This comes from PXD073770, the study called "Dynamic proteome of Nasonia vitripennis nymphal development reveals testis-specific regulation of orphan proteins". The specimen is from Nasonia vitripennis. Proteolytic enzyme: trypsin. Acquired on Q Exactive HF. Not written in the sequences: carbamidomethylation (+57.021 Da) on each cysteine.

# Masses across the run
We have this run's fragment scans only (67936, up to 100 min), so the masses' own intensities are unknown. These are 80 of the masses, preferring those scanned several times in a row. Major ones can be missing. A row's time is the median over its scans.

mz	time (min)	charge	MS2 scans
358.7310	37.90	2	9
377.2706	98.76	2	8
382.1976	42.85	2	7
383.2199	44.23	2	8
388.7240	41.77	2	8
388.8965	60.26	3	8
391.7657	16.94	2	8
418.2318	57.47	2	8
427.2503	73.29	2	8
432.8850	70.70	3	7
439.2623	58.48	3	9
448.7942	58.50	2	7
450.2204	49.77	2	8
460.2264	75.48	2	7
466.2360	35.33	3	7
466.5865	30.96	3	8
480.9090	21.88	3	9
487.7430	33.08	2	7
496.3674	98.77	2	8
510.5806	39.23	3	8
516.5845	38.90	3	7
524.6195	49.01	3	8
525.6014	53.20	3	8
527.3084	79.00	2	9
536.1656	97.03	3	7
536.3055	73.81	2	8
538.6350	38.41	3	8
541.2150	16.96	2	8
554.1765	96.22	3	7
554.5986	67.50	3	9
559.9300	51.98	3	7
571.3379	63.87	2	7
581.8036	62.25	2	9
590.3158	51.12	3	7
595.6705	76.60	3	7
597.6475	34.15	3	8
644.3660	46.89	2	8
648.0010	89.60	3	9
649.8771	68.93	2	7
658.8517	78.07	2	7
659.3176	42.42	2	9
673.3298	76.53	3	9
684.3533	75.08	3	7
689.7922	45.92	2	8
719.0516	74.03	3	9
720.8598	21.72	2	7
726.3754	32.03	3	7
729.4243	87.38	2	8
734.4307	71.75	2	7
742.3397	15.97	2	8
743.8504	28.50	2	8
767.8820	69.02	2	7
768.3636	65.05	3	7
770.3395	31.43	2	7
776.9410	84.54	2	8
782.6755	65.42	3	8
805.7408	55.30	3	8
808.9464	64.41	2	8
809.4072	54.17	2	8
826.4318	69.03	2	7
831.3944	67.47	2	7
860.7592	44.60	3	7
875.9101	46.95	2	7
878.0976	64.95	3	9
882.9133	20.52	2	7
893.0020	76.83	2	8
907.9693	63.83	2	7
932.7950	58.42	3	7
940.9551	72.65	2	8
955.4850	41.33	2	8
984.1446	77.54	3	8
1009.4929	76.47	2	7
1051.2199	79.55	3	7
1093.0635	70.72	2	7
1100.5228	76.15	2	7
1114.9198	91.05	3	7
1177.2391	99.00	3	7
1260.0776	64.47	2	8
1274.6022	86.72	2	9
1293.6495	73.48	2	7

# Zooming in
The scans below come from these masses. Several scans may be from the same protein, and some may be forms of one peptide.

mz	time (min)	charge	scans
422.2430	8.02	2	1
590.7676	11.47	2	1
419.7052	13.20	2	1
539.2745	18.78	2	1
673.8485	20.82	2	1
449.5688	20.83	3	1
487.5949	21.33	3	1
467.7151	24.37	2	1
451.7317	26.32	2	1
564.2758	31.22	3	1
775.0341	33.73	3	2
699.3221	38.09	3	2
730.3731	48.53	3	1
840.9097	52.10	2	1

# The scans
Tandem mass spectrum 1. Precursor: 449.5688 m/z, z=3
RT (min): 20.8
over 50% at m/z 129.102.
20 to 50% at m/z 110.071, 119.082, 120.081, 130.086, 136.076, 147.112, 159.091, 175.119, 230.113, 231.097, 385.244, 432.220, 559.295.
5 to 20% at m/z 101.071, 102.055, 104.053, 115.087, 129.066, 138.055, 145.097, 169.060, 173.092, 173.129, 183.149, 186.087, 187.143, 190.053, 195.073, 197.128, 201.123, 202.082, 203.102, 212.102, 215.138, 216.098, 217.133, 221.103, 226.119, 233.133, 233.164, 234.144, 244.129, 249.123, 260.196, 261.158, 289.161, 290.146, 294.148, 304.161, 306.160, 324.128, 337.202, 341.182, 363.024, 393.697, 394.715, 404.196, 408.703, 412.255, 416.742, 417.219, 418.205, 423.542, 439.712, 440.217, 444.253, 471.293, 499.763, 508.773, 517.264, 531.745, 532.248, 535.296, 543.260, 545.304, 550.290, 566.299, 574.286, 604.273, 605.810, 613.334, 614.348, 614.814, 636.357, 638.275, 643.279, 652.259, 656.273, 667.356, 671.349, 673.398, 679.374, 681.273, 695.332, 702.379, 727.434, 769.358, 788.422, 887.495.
Assigned peaks: {"y1 +R": 175.12, "y2 +E": 304.16, "y3 +Q": 432.22, "y4 +L": 545.30, "y5 +K": 673.40, "y5^2": 337.20, "y6 +D": 788.42, "y6^2": 394.72, "y7 +V": 887.50, "y7^2": 444.25, "y8^2 +E": 508.77, "y9^2 +T": 559.30, "b2 +TQ": 230.11, "y8-H2O^2": 499.76, "y9-H2O^2": 550.29, "y10-NH3^2": 614.81, "b2-H2O": 212.10, "imm. Q": 101.07, "imm. E": 102.06}
Match: TQTEVDKLQER
Estimated confidence: 0.99
From: Trichohyalin (100123358, A0A7M7IVG6)

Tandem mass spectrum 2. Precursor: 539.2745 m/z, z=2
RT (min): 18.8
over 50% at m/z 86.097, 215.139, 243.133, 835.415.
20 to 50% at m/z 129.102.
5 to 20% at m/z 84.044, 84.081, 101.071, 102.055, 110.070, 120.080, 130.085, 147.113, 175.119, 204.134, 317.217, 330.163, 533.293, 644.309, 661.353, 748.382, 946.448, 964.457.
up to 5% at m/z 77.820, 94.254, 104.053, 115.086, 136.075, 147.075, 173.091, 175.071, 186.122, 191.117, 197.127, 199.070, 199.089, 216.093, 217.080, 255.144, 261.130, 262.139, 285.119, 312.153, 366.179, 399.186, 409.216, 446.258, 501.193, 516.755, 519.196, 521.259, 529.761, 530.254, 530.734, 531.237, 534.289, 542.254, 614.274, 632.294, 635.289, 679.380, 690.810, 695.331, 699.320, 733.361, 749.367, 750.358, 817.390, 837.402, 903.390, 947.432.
Assigned peaks: {"y1 +K": 147.11, "y2 +G": 204.13, "y3 +L": 317.22, "y4 +E": 446.26, "y5 +S": 533.29, "y6 +Q": 661.35, "y7 +S": 748.38, "y8 +S": 835.42, "y9 +E": 964.46, "b2 +LE": 243.13, "b3 +S": 330.16, "b6 +SQS": 632.29, "y1-H2O": 129.10, "y1-NH3": 130.09, "y2-H2O": 186.12, "y7-NH3^2": 366.18, "y9-H2O": 946.45, "y9-NH3": 947.43, "b3-H2O": 312.15, "b4-H2O": 399.19, "b6-H2O": 614.27, "a2": 215.14, "internal-SS-CO": 147.08, "internal-SS": 175.07, "internal-ES-H2O": 199.07, "internal-ES": 217.08, "imm. E-H2O": 84.04, "imm. K-NH3": 84.08, "imm. L/I": 86.10, "imm. Q": 101.07, "imm. E": 102.06}
Match: LESSQSELGK
Estimated confidence: 0.99
From: Trichohyalin (100123358, A0A7M7IVG6)

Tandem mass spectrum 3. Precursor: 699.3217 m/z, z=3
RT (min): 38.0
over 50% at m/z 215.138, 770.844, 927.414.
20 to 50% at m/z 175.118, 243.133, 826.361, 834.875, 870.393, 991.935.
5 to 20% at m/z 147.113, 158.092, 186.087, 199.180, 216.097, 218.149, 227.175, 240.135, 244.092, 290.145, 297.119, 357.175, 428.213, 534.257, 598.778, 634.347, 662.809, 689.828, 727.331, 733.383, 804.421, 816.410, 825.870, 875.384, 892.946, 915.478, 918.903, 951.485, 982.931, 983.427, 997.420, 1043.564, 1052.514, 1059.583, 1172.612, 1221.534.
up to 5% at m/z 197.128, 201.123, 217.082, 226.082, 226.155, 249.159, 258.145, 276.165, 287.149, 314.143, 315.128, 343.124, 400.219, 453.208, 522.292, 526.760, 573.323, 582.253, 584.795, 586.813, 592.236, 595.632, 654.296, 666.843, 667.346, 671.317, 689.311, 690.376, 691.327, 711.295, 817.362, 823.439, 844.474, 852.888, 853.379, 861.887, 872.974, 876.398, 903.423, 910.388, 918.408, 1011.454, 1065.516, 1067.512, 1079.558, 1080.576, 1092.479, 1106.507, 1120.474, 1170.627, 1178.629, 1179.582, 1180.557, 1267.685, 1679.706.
Assigned peaks: {"y1 +R": 175.12, "y2 +D": 290.15, "y3 +Y": 453.21, "y4 +E": 582.25, "y5 +E": 711.30, "y8 +SLR": 1067.51, "y8^2": 534.26, "y9^2 +E": 598.78, "y10^2 +Q": 662.81, "y11^2 +E": 727.33, "y12^2 +S": 770.84, "y13^2 +Q": 834.88, "y14^2 +A": 870.39, "y15^2 +N": 927.41, "y16^2 +E": 991.94, "b2 +LE": 243.13, "b3 +N": 357.18, "b4 +A": 428.21, "y1-NH3": 158.09, "y10-NH3^2": 654.30, "y13-H2O^2": 825.87, "y13-NH3^2": 826.36, "y14-NH3^2": 861.89, "y15-H2O^2": 918.41, "y15-NH3^2": 918.90, "y16-H2O^2": 982.93, "y16-NH3^2": 983.43, "a2": 215.14, "a4": 400.22, "internal-NA": 186.09, "internal-SL": 201.12, "internal-QS": 216.10, "internal-SE": 217.08, "internal-EN-H2O": 226.08, "internal-EN": 244.09, "internal-ENA-H2O": 297.12, "internal-NAQ": 314.14, "internal-ENA": 315.13}
Match: LENAQSEQESLREEYDR
Estimated confidence: 0.99
From: Trichohyalin (100123358, A0A7M7IVG6)

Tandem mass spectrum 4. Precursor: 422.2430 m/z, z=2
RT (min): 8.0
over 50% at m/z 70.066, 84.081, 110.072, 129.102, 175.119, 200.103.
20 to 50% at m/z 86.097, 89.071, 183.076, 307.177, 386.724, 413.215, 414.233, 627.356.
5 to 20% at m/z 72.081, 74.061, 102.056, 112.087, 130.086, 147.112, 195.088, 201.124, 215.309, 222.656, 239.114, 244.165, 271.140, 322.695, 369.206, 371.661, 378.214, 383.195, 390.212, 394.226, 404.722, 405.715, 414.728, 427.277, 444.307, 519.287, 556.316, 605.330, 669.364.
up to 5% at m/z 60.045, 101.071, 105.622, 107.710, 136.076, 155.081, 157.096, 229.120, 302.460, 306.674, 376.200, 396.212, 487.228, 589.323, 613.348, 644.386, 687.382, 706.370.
Assigned peaks: {"y1 +R": 175.12, "y3 +IR": 444.31, "y5 +AE": 644.39, "y5^2": 322.70, "y6^2 +Q": 386.72, "b2 +AQ": 200.10, "b3 +A": 271.14, "b6 +EIR": 669.36, "y3-NH3": 427.28, "y4-NH3": 556.32, "y5-NH3": 627.36, "y6-NH3^2": 378.21, "b2-NH3": 183.08, "imm. L/I": 86.10, "imm. Q": 101.07, "imm. E": 102.06, "imm. R-NH3": 112.09}
Match: AQAEIRR
Estimated confidence: 0.65
Other possibilities: something else (confidence 0.35)
From: Trichohyalin (100123358, A0A7M7IVG6), if the peptide is right

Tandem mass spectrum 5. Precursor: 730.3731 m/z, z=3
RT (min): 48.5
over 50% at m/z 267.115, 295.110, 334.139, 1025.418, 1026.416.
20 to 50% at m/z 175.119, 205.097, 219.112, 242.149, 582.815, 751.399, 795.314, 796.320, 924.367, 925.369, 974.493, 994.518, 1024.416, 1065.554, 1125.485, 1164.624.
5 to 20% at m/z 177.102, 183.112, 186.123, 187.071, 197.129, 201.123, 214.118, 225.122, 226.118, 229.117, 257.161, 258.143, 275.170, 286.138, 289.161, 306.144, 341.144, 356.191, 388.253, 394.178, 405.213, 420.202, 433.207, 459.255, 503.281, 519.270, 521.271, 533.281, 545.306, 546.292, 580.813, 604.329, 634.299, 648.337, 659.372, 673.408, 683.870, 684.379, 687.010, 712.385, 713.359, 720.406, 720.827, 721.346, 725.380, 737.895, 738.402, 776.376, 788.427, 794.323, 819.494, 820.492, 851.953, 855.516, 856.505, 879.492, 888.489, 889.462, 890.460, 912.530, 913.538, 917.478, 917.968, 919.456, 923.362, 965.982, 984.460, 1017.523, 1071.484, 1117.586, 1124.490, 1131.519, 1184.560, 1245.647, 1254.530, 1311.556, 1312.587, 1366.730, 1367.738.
Relative to scan 1, this peptide measures about 842.41 Da heavier. Shared peaks include that scan's y1, y4, y5 and y6.
Assigned peaks: {"y1 +R": 175.12, "y4 +LQE": 545.31, "y5 +K": 673.41, "y6 +D": 788.43, "y9 +TEV": 1117.59, "y10 +Q": 1245.65, "y12^2 +KT": 737.90, "y14^2 +LD": 851.95, "y15^2 +M": 917.48, "y16^2 +N": 974.49, "b2 +LQ": 242.15, "b3 +N": 356.19, "y16-NH3^2": 965.98, "b2-NH3": 225.12, "y12^2 M+1": 738.40}
Match: LQNMLDKTQTEVDKLQER
Estimated confidence: 0.90
From: Trichohyalin (100123358, A0A7M7IVG6)
Probably mixed in: FGEVTECDVMNR (2+, m/z 728.81): b2 205.10, y2 289.16, b3 334.14, y3 420.20, b4 433.21, y4 519.27, y5 634.30, y6 794.32, y8 1024.42

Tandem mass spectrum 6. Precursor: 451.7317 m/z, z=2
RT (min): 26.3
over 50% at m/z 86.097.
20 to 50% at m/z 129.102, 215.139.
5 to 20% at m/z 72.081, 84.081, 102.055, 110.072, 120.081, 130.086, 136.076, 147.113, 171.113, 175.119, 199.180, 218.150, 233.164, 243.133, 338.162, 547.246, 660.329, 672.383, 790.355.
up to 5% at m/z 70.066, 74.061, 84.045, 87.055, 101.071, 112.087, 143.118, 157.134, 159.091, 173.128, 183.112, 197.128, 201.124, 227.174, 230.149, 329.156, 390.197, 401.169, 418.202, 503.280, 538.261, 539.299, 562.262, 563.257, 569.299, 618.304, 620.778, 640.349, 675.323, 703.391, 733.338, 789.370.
Assigned peaks: {"y1 +R": 175.12, "y3 +NE": 418.20, "y4 +E": 547.25, "y5 +L": 660.33, "y6 +E": 789.37, "b2 +LE": 243.13, "a2": 215.14, "imm. E-H2O": 84.05, "imm. L/I": 86.10, "imm. N": 87.06, "imm. E": 102.06, "imm. R-NH3": 112.09}
Match: LELENER
Estimated confidence: 0.99
From: Trichohyalin (100123358, A0A7M7IVG6)
Probably mixed in: LGDDLGDAK (2+, m/z 452.22): y1 147.11, b2 171.11, y2 218.15, y4 390.20, b4 401.17, y5 503.28, y6 618.30, y7 733.34, y8 790.36

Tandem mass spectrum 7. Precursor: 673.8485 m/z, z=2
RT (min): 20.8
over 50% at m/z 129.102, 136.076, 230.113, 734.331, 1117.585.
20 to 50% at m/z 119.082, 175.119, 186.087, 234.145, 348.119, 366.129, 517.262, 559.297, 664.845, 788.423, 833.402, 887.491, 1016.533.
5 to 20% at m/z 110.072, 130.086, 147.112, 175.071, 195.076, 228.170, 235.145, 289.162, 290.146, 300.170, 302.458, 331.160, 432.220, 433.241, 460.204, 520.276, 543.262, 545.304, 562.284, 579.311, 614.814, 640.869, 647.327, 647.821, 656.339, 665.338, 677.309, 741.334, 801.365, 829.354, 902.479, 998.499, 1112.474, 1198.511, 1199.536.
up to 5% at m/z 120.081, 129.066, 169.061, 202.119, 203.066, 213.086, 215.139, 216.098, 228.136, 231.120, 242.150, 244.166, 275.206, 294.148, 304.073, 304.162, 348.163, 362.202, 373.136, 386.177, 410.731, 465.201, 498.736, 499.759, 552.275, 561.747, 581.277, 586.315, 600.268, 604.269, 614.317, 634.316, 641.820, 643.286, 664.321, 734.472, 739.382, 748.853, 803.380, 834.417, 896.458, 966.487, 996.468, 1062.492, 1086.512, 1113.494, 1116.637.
Same neutral mass as scan 1, at another charge and at about the same time. Recurring here: that scan's b2, y1, y2, y3, y4, y6, y7 and y9^2.
Assigned peaks: {"y1 +R": 175.12, "y2 +E": 304.16, "y3 +Q": 432.22, "y4 +L": 545.30, "y6 +DK": 788.42, "y7 +V": 887.49, "y8 +E": 1016.53, "y9 +T": 1117.59, "y9^2": 559.30, "b2 +TQ": 230.11, "b3 +T": 331.16, "b4 +E": 460.20, "y8-H2O^2": 499.76, "y10-H2O^2": 614.32, "y10-NH3^2": 614.81, "b2-NH3": 213.09, "a2": 202.12, "precursor-H2O^2": 664.85, "precursor-NH3^2": 665.34}
Match: TQTEVDKLQER
Estimated confidence: 0.99
From: Trichohyalin (100123358, A0A7M7IVG6)
Probably mixed in: RNDEQWPGESK (2+, m/z 673.31): y1 147.11, y2 234.15, b3 386.18, y5 517.26, b6 829.35, b9 1112.47

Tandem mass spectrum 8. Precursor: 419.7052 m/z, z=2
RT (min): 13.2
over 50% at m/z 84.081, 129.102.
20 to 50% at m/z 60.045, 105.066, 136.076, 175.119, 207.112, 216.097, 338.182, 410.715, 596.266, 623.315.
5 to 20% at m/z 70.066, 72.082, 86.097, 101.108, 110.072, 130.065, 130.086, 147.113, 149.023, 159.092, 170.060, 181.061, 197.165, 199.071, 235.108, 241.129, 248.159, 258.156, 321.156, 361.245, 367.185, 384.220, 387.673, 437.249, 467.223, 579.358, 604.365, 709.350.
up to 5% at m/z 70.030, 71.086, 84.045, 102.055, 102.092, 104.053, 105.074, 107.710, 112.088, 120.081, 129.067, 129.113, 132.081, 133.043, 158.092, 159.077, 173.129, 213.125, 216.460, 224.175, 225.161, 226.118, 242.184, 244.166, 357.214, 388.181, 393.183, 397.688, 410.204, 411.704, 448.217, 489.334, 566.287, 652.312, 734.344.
Assigned peaks: {"y1 +R": 175.12, "y2 +Y": 338.18, "y3 +V": 437.25, "y4 +E": 566.29, "y5 +G": 623.32, "b2 +SQ": 216.10, "y1-NH3": 158.09, "y2-NH3": 321.16, "y6-NH3": 734.34, "y6-H2O^2": 367.19, "b2-NH3": 199.07, "a1": 60.05, "imm. V": 72.08, "imm. E-H2O": 84.05, "imm. E": 102.06, "imm. R-NH3": 112.09, "imm. R": 129.11, "imm. Y": 136.08}
Match: SQGEVYR
Estimated confidence: 0.99
From: Trichohyalin (100123358, A0A7M7IVG6)

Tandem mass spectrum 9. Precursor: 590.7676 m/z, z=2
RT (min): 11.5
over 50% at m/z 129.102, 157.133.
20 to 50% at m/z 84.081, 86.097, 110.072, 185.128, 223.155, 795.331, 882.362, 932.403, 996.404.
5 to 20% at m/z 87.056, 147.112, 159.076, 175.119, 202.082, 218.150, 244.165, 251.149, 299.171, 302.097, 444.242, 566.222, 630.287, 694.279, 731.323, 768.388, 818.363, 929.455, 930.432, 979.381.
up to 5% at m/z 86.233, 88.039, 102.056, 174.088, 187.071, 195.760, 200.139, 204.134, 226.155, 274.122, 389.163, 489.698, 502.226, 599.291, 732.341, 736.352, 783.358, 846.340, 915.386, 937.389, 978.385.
Assigned peaks: {"y1 +R": 175.12, "y4 +EM[+15.9949]D": 566.22, "y5 +Q": 694.28, "y6 +T": 795.33, "y7 +S": 882.36, "y8 +N": 996.40, "b2 +AI": 185.13, "b3 +N": 299.17, "y4-CH4SO": 502.23, "y5-CH4SO": 630.29, "y6-H2O^2": 389.16, "y7-CH4SO": 818.36, "y8-CH4SO": 932.40, "y8-H2O": 978.39, "y8-NH3": 979.38, "y8-H2O^2": 489.70, "a2": 157.13, "internal-NS-CO": 174.09, "internal-NS": 202.08, "imm. L/I": 86.10, "imm. N": 87.06, "imm. D": 88.04, "imm. E": 102.06}
Match: AINSTQEM[+15.9949]DR
Estimated confidence: 0.99
From: Trichohyalin (100123358, A0A7M7IVG6)

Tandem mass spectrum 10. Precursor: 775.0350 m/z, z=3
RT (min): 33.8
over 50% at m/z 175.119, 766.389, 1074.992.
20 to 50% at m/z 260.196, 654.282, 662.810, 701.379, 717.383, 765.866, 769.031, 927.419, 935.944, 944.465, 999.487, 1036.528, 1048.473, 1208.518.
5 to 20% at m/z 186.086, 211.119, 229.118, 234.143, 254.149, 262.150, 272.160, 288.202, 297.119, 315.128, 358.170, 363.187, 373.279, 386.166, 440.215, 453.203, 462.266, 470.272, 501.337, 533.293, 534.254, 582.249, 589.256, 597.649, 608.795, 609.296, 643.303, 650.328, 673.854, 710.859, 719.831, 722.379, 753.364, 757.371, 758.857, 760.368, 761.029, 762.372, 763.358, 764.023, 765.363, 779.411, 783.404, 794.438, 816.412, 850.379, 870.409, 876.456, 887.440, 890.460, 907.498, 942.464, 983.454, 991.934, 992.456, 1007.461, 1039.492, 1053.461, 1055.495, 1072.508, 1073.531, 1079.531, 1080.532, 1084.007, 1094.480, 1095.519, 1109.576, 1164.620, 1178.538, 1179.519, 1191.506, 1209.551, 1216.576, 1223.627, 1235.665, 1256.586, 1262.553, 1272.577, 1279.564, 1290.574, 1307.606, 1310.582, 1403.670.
Compared with scan 3, this peptide measures about 227.14 Da heavier. Recurring here: scan 3's y1, y3, y4, y8^2, y10^2, y14^2, y15^2 and y16^2. Moved by the same mass: that scan's b2 to 470.27 (b4 here).
Assigned peaks: {"y1 +R": 175.12, "y3 +YD": 453.20, "y4 +E": 582.25, "y8^2": 534.25, "y10^2 +QE": 662.81, "y14^2": 870.41, "y15^2 +N": 927.42, "y16^2 +E": 991.93, "y17^2 +L": 1048.47, "b4": 470.27, "b7 +NAQ": 783.40, "b9 +SE": 999.49, "b11 +QE": 1256.59, "b16^2": 935.94, "b18^2 +YD": 1074.99, "y6-NH3": 850.38, "y9-H2O": 1178.54, "y9-NH3": 1179.52, "y10-NH3": 1307.61, "y17-H2O^2": 1039.49, "b2-NH3": 211.12, "b7-NH3": 766.39, "precursor-H2O^3": 769.03, "internal-ENA-H2O": 297.12, "internal-ENA": 315.13}
Match: ARLENAQSEQESLREEYDR
Estimated confidence: 0.99
From: Trichohyalin (100123358, A0A7M7IVG6)
Probably mixed in: LDSCQGADPAGLESK (2+, m/z 774.35): b2 229.12, y2 234.14, y3 363.19, y5 533.29, y7 701.38, y8 816.41, y9 887.44, y10 944.47

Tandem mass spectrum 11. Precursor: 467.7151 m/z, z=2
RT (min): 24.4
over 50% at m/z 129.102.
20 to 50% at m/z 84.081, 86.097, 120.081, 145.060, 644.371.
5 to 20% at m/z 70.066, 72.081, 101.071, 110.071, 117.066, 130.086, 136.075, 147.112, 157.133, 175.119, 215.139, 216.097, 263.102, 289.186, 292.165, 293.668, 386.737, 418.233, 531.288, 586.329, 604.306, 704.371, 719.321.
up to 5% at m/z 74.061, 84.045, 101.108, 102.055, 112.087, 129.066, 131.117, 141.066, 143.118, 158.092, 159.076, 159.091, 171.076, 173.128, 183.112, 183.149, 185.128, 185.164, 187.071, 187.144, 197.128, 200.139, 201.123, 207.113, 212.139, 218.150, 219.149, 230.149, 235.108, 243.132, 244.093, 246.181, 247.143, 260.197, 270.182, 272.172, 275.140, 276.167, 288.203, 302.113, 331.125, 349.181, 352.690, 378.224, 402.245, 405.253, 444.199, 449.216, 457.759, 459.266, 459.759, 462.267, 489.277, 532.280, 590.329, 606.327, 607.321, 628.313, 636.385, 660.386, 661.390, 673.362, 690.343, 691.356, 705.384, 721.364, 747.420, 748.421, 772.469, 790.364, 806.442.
Assigned peaks: {"y1 +K": 147.11, "y2 +A": 218.15, "y3 +A": 289.19, "y4 +E": 418.23, "y5 +W": 604.31, "y7 +AD": 790.36, "b2 +SG": 145.06, "b3 +A": 216.10, "b4 +D": 331.13, "y1-H2O": 129.10, "y1-NH3": 130.09, "y2-H2O": 200.14, "y2-NH3": 201.12, "a2": 117.07, "imm. E-H2O": 84.05, "imm. K-NH3": 84.08, "imm. K": 101.11, "imm. E": 102.06, "imm. W": 159.09}
Match: SGADWEAAK
Estimated confidence: 0.99
From: Trichohyalin (100123358, A0A7M7IVG6)

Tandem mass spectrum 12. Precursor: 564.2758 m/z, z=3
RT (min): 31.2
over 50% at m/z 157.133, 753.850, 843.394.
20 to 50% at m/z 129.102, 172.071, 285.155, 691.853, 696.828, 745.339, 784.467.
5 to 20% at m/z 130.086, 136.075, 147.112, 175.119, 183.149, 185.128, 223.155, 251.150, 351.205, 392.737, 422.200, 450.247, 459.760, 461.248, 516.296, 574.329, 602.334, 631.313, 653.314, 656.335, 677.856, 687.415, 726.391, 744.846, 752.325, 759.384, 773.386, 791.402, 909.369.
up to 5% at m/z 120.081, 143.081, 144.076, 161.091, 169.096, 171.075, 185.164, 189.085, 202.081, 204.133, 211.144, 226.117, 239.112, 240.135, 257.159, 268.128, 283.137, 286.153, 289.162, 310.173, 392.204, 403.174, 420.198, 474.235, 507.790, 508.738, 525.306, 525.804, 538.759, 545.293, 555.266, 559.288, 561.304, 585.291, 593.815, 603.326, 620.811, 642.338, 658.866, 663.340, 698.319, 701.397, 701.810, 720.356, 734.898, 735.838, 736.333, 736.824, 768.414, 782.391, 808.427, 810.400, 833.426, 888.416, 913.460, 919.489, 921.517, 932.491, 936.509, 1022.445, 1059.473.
Assigned peaks: {"y1 +R": 175.12, "y5": 701.40, "y5^2": 351.21, "y7^2 +MD": 474.24, "y8^2 +E": 538.76, "y10^2 +TQ": 653.31, "y11^2 +S": 696.83, "y12^2 +N": 753.85, "y13^2 +I": 810.40, "b2 +AI": 185.13, "y2-H2O": 286.15, "y8-NH3": 1059.47, "y12-H2O^2": 744.85, "y12-NH3^2": 745.34, "a2": 157.13, "internal-MDR": 403.17}
Match: AINSTQEMDRIQER
Estimated confidence: 0.99
From: Trichohyalin (100123358, A0A7M7IVG6)

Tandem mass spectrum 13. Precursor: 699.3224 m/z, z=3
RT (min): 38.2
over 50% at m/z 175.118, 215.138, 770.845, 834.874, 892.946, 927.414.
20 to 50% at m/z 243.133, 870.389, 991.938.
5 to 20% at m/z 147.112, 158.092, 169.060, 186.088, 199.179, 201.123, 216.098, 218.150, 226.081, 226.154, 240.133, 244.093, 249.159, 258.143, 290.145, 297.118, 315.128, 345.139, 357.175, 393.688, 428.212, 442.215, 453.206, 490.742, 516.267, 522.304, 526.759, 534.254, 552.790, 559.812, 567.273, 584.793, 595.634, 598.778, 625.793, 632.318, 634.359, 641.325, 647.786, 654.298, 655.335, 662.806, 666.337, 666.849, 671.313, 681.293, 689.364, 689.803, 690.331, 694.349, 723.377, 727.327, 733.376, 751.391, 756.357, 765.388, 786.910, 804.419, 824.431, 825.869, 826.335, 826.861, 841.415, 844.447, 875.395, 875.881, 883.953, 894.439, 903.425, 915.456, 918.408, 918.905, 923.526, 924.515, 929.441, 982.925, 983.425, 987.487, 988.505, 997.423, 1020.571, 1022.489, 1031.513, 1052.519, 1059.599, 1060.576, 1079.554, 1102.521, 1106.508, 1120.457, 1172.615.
The same precursor as scan 3 and at about the same time. Recurring here: that scan's y9^2, y10^2, y11^2, y12^2, y13^2, y14^2, y15^2 and y16^2.
Assigned peaks: {"y1 +R": 175.12, "y2 +D": 290.15, "y3 +Y": 453.21, "y7^2": 490.74, "y8^2 +S": 534.25, "y9^2 +E": 598.78, "y10^2 +Q": 662.81, "y11^2 +E": 727.33, "y12^2 +S": 770.85, "y13^2 +Q": 834.87, "y14^2 +A": 870.39, "y15^2 +N": 927.41, "y16^2 +E": 991.94, "b2 +LE": 243.13, "b3 +N": 357.18, "b4 +A": 428.21, "y1-NH3": 158.09, "y10-NH3^2": 654.30, "y13-H2O^2": 825.87, "y15-H2O^2": 918.41, "y15-NH3^2": 918.91, "y16-H2O^2": 982.93, "y16-NH3^2": 983.43, "a2": 215.14, "internal-NA": 186.09, "internal-SL": 201.12, "internal-QS": 216.10, "internal-EN-H2O": 226.08, "internal-EN": 244.09, "internal-ENA-H2O": 297.12, "internal-ENA": 315.13, "internal-QSE": 345.14}
Match: LENAQSEQESLREEYDR
Estimated confidence: 0.99
From: Trichohyalin (100123358, A0A7M7IVG6)

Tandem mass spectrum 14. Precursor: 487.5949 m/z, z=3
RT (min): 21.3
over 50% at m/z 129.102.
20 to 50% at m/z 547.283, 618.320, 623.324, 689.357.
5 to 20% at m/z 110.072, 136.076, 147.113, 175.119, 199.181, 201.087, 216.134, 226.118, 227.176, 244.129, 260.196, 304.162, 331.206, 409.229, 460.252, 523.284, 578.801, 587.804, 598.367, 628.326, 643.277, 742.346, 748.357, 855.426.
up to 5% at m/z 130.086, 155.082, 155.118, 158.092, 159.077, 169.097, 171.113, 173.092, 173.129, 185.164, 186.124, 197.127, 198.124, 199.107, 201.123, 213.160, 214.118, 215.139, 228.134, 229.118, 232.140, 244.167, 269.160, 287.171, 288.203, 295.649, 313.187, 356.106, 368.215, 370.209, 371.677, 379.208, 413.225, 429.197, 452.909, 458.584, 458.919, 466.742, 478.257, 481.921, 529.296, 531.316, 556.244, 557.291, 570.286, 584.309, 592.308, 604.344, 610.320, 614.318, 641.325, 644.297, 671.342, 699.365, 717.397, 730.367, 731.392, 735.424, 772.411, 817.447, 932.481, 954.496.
Assigned peaks: {"y1 +R": 175.12, "y2 +G": 232.14, "y3 +V": 331.21, "y4 +E": 460.25, "y5 +S": 547.28, "y6 +A": 618.32, "y7 +A": 689.36, "y8 +K": 817.45, "y8^2": 409.23, "y9 +D": 932.48, "y9^2": 466.74, "y10^2 +L": 523.28, "y11^2 +E": 587.80, "y12^2 +A": 623.32, "y13^3 +K": 458.58, "b2 +SK": 216.13, "b3 +A": 287.17, "b5 +EL": 529.30, "y1-NH3": 158.09, "y7-H2O": 671.34, "y11-H2O^2": 578.80, "y12-H2O^2": 614.32, "b2-H2O": 198.12, "b2-NH3": 199.11, "b3-H2O": 269.16, "b8-H2O^2": 413.23, "precursor-NH3^3": 481.92, "internal-AS": 159.08, "internal-AE-CO": 173.09, "internal-AE": 201.09, "internal-LD-CO": 201.12, "internal-LD": 229.12, "internal-DK": 244.13, "internal-AELD": 429.20}
Match: SKAELDKAASEVGR
Estimated confidence: 0.99
From: Trichohyalin (100123358, A0A7M7IVG6)

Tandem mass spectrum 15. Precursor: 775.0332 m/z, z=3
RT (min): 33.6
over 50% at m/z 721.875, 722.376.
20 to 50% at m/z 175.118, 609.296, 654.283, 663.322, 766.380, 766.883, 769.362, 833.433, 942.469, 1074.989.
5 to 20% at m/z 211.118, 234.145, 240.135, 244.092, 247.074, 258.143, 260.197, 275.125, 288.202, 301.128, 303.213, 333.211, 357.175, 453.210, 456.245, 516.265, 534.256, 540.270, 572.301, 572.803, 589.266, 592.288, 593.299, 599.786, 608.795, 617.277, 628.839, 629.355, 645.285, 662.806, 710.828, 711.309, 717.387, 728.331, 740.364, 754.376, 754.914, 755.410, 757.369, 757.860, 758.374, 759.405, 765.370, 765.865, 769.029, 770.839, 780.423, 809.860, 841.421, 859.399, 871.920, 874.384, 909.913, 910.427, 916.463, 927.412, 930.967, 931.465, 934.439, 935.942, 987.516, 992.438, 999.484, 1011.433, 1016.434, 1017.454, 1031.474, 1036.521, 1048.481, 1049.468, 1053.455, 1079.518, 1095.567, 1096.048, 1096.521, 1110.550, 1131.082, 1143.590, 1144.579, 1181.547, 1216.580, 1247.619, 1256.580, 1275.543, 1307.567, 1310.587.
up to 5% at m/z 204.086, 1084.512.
The same precursor as scan 10 and at about the same time. The peaks in common include scan 10's b16^2, b18^2, y1, y3, y8^2, y10^2, y15^2 and y17^2.
Assigned peaks: {"y1 +R": 175.12, "y3 +YD": 453.21, "y8^2": 534.26, "y10^2 +QE": 662.81, "y12^2 +SE": 770.84, "y15^2 +NAQ": 927.41, "y17^2 +LE": 1048.48, "b9": 999.48, "b11 +QE": 1256.58, "b16^2": 935.94, "b18^2 +YD": 1074.99, "b2-NH3": 211.12, "b7-NH3": 766.38, "precursor-H2O^3": 769.03, "precursor-NH3^3": 769.36, "internal-LEN": 357.18}
Match: ARLENAQSEQESLREEYDR
Estimated confidence: 0.90
From: Trichohyalin (100123358, A0A7M7IVG6)

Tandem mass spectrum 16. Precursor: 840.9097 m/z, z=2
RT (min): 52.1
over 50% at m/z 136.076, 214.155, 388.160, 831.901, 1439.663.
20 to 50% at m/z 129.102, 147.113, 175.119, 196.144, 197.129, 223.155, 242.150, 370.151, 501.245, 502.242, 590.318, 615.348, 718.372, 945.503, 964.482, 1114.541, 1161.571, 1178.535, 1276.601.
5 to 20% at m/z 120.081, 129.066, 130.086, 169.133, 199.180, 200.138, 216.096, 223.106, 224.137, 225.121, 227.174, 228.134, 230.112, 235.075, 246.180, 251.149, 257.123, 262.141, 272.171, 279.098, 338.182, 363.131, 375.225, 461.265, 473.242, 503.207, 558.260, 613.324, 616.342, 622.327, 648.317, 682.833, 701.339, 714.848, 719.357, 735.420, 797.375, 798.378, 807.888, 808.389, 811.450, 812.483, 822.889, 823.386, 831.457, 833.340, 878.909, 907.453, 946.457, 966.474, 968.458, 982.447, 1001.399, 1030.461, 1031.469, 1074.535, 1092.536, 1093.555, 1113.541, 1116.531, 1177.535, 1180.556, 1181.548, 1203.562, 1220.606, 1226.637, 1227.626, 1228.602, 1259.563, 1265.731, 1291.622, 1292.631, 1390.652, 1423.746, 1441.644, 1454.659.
Assigned peaks: {"y1 +K": 147.11, "y2 +D": 262.14, "y3 +L": 375.23, "y5 +SQ": 590.32, "y6 +Q": 718.37, "y7 +L": 831.46, "y8 +N": 945.50, "y9 +E": 1074.54, "y10 +S": 1161.57, "y11 +D": 1276.60, "y12 +Y": 1439.66, "b2 +QI": 242.15, "b10": 1178.54, "y1-H2O": 129.10, "y1-NH3": 130.09, "y6-NH3": 701.34, "y11-NH3": 1259.56, "b2-H2O": 224.14, "b2-NH3": 225.12, "b4-NH3": 503.21, "b7-NH3": 833.34, "a2": 214.16, "precursor-H2O^2": 831.90, "imm. Y": 136.08}
Match: QIYDSENLQSQLDK
Estimated confidence: 0.99
From: Trichohyalin (100123358, A0A7M7IVG6)
Probably mixed in: SYHIFYQMM[+15.9949]SGAVK (2+, m/z 839.39): y2 246.18, b3 388.16, b4 501.25, b5 648.32, y10 1177.54

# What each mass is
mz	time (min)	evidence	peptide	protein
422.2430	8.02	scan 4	AQAEIRR (uncertain)	Trichohyalin (A0A7M7IVG6), if the peptide is right
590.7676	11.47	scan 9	AINSTQEM[+15.9949]DR	Trichohyalin (A0A7M7IVG6)
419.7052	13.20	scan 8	SQGEVYR	Trichohyalin (A0A7M7IVG6)
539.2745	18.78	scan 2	LESSQSELGK	Trichohyalin (A0A7M7IVG6)
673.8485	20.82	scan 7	TQTEVDKLQER	Trichohyalin (A0A7M7IVG6)
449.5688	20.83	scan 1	TQTEVDKLQER	Trichohyalin (A0A7M7IVG6)
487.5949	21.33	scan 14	SKAELDKAASEVGR	Trichohyalin (A0A7M7IVG6)
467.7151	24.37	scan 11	SGADWEAAK	Trichohyalin (A0A7M7IVG6)
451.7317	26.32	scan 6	LELENER	Trichohyalin (A0A7M7IVG6)
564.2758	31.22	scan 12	AINSTQEMDRIQER	Trichohyalin (A0A7M7IVG6)
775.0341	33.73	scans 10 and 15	ARLENAQSEQESLREEYDR	Trichohyalin (A0A7M7IVG6)
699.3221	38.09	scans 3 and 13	LENAQSEQESLREEYDR	Trichohyalin (A0A7M7IVG6)
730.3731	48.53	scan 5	LQNMLDKTQTEVDKLQER	Trichohyalin (A0A7M7IVG6)
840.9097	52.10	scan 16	QIYDSENLQSQLDK	Trichohyalin (A0A7M7IVG6)

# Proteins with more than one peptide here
- Scans 1, 2, 3, 5, 6, 7, 8, 9, 10, 11, 12, 13, 14, 15 and 16: 12 peptides of Trichohyalin (100123358, A0A7M7IVG6). These scans cover residues 713-745, 751-757, 772-785, 824-830, 833-851, 894-911 and 929-942 of its 1961 residues. Scan 4 may belong here too.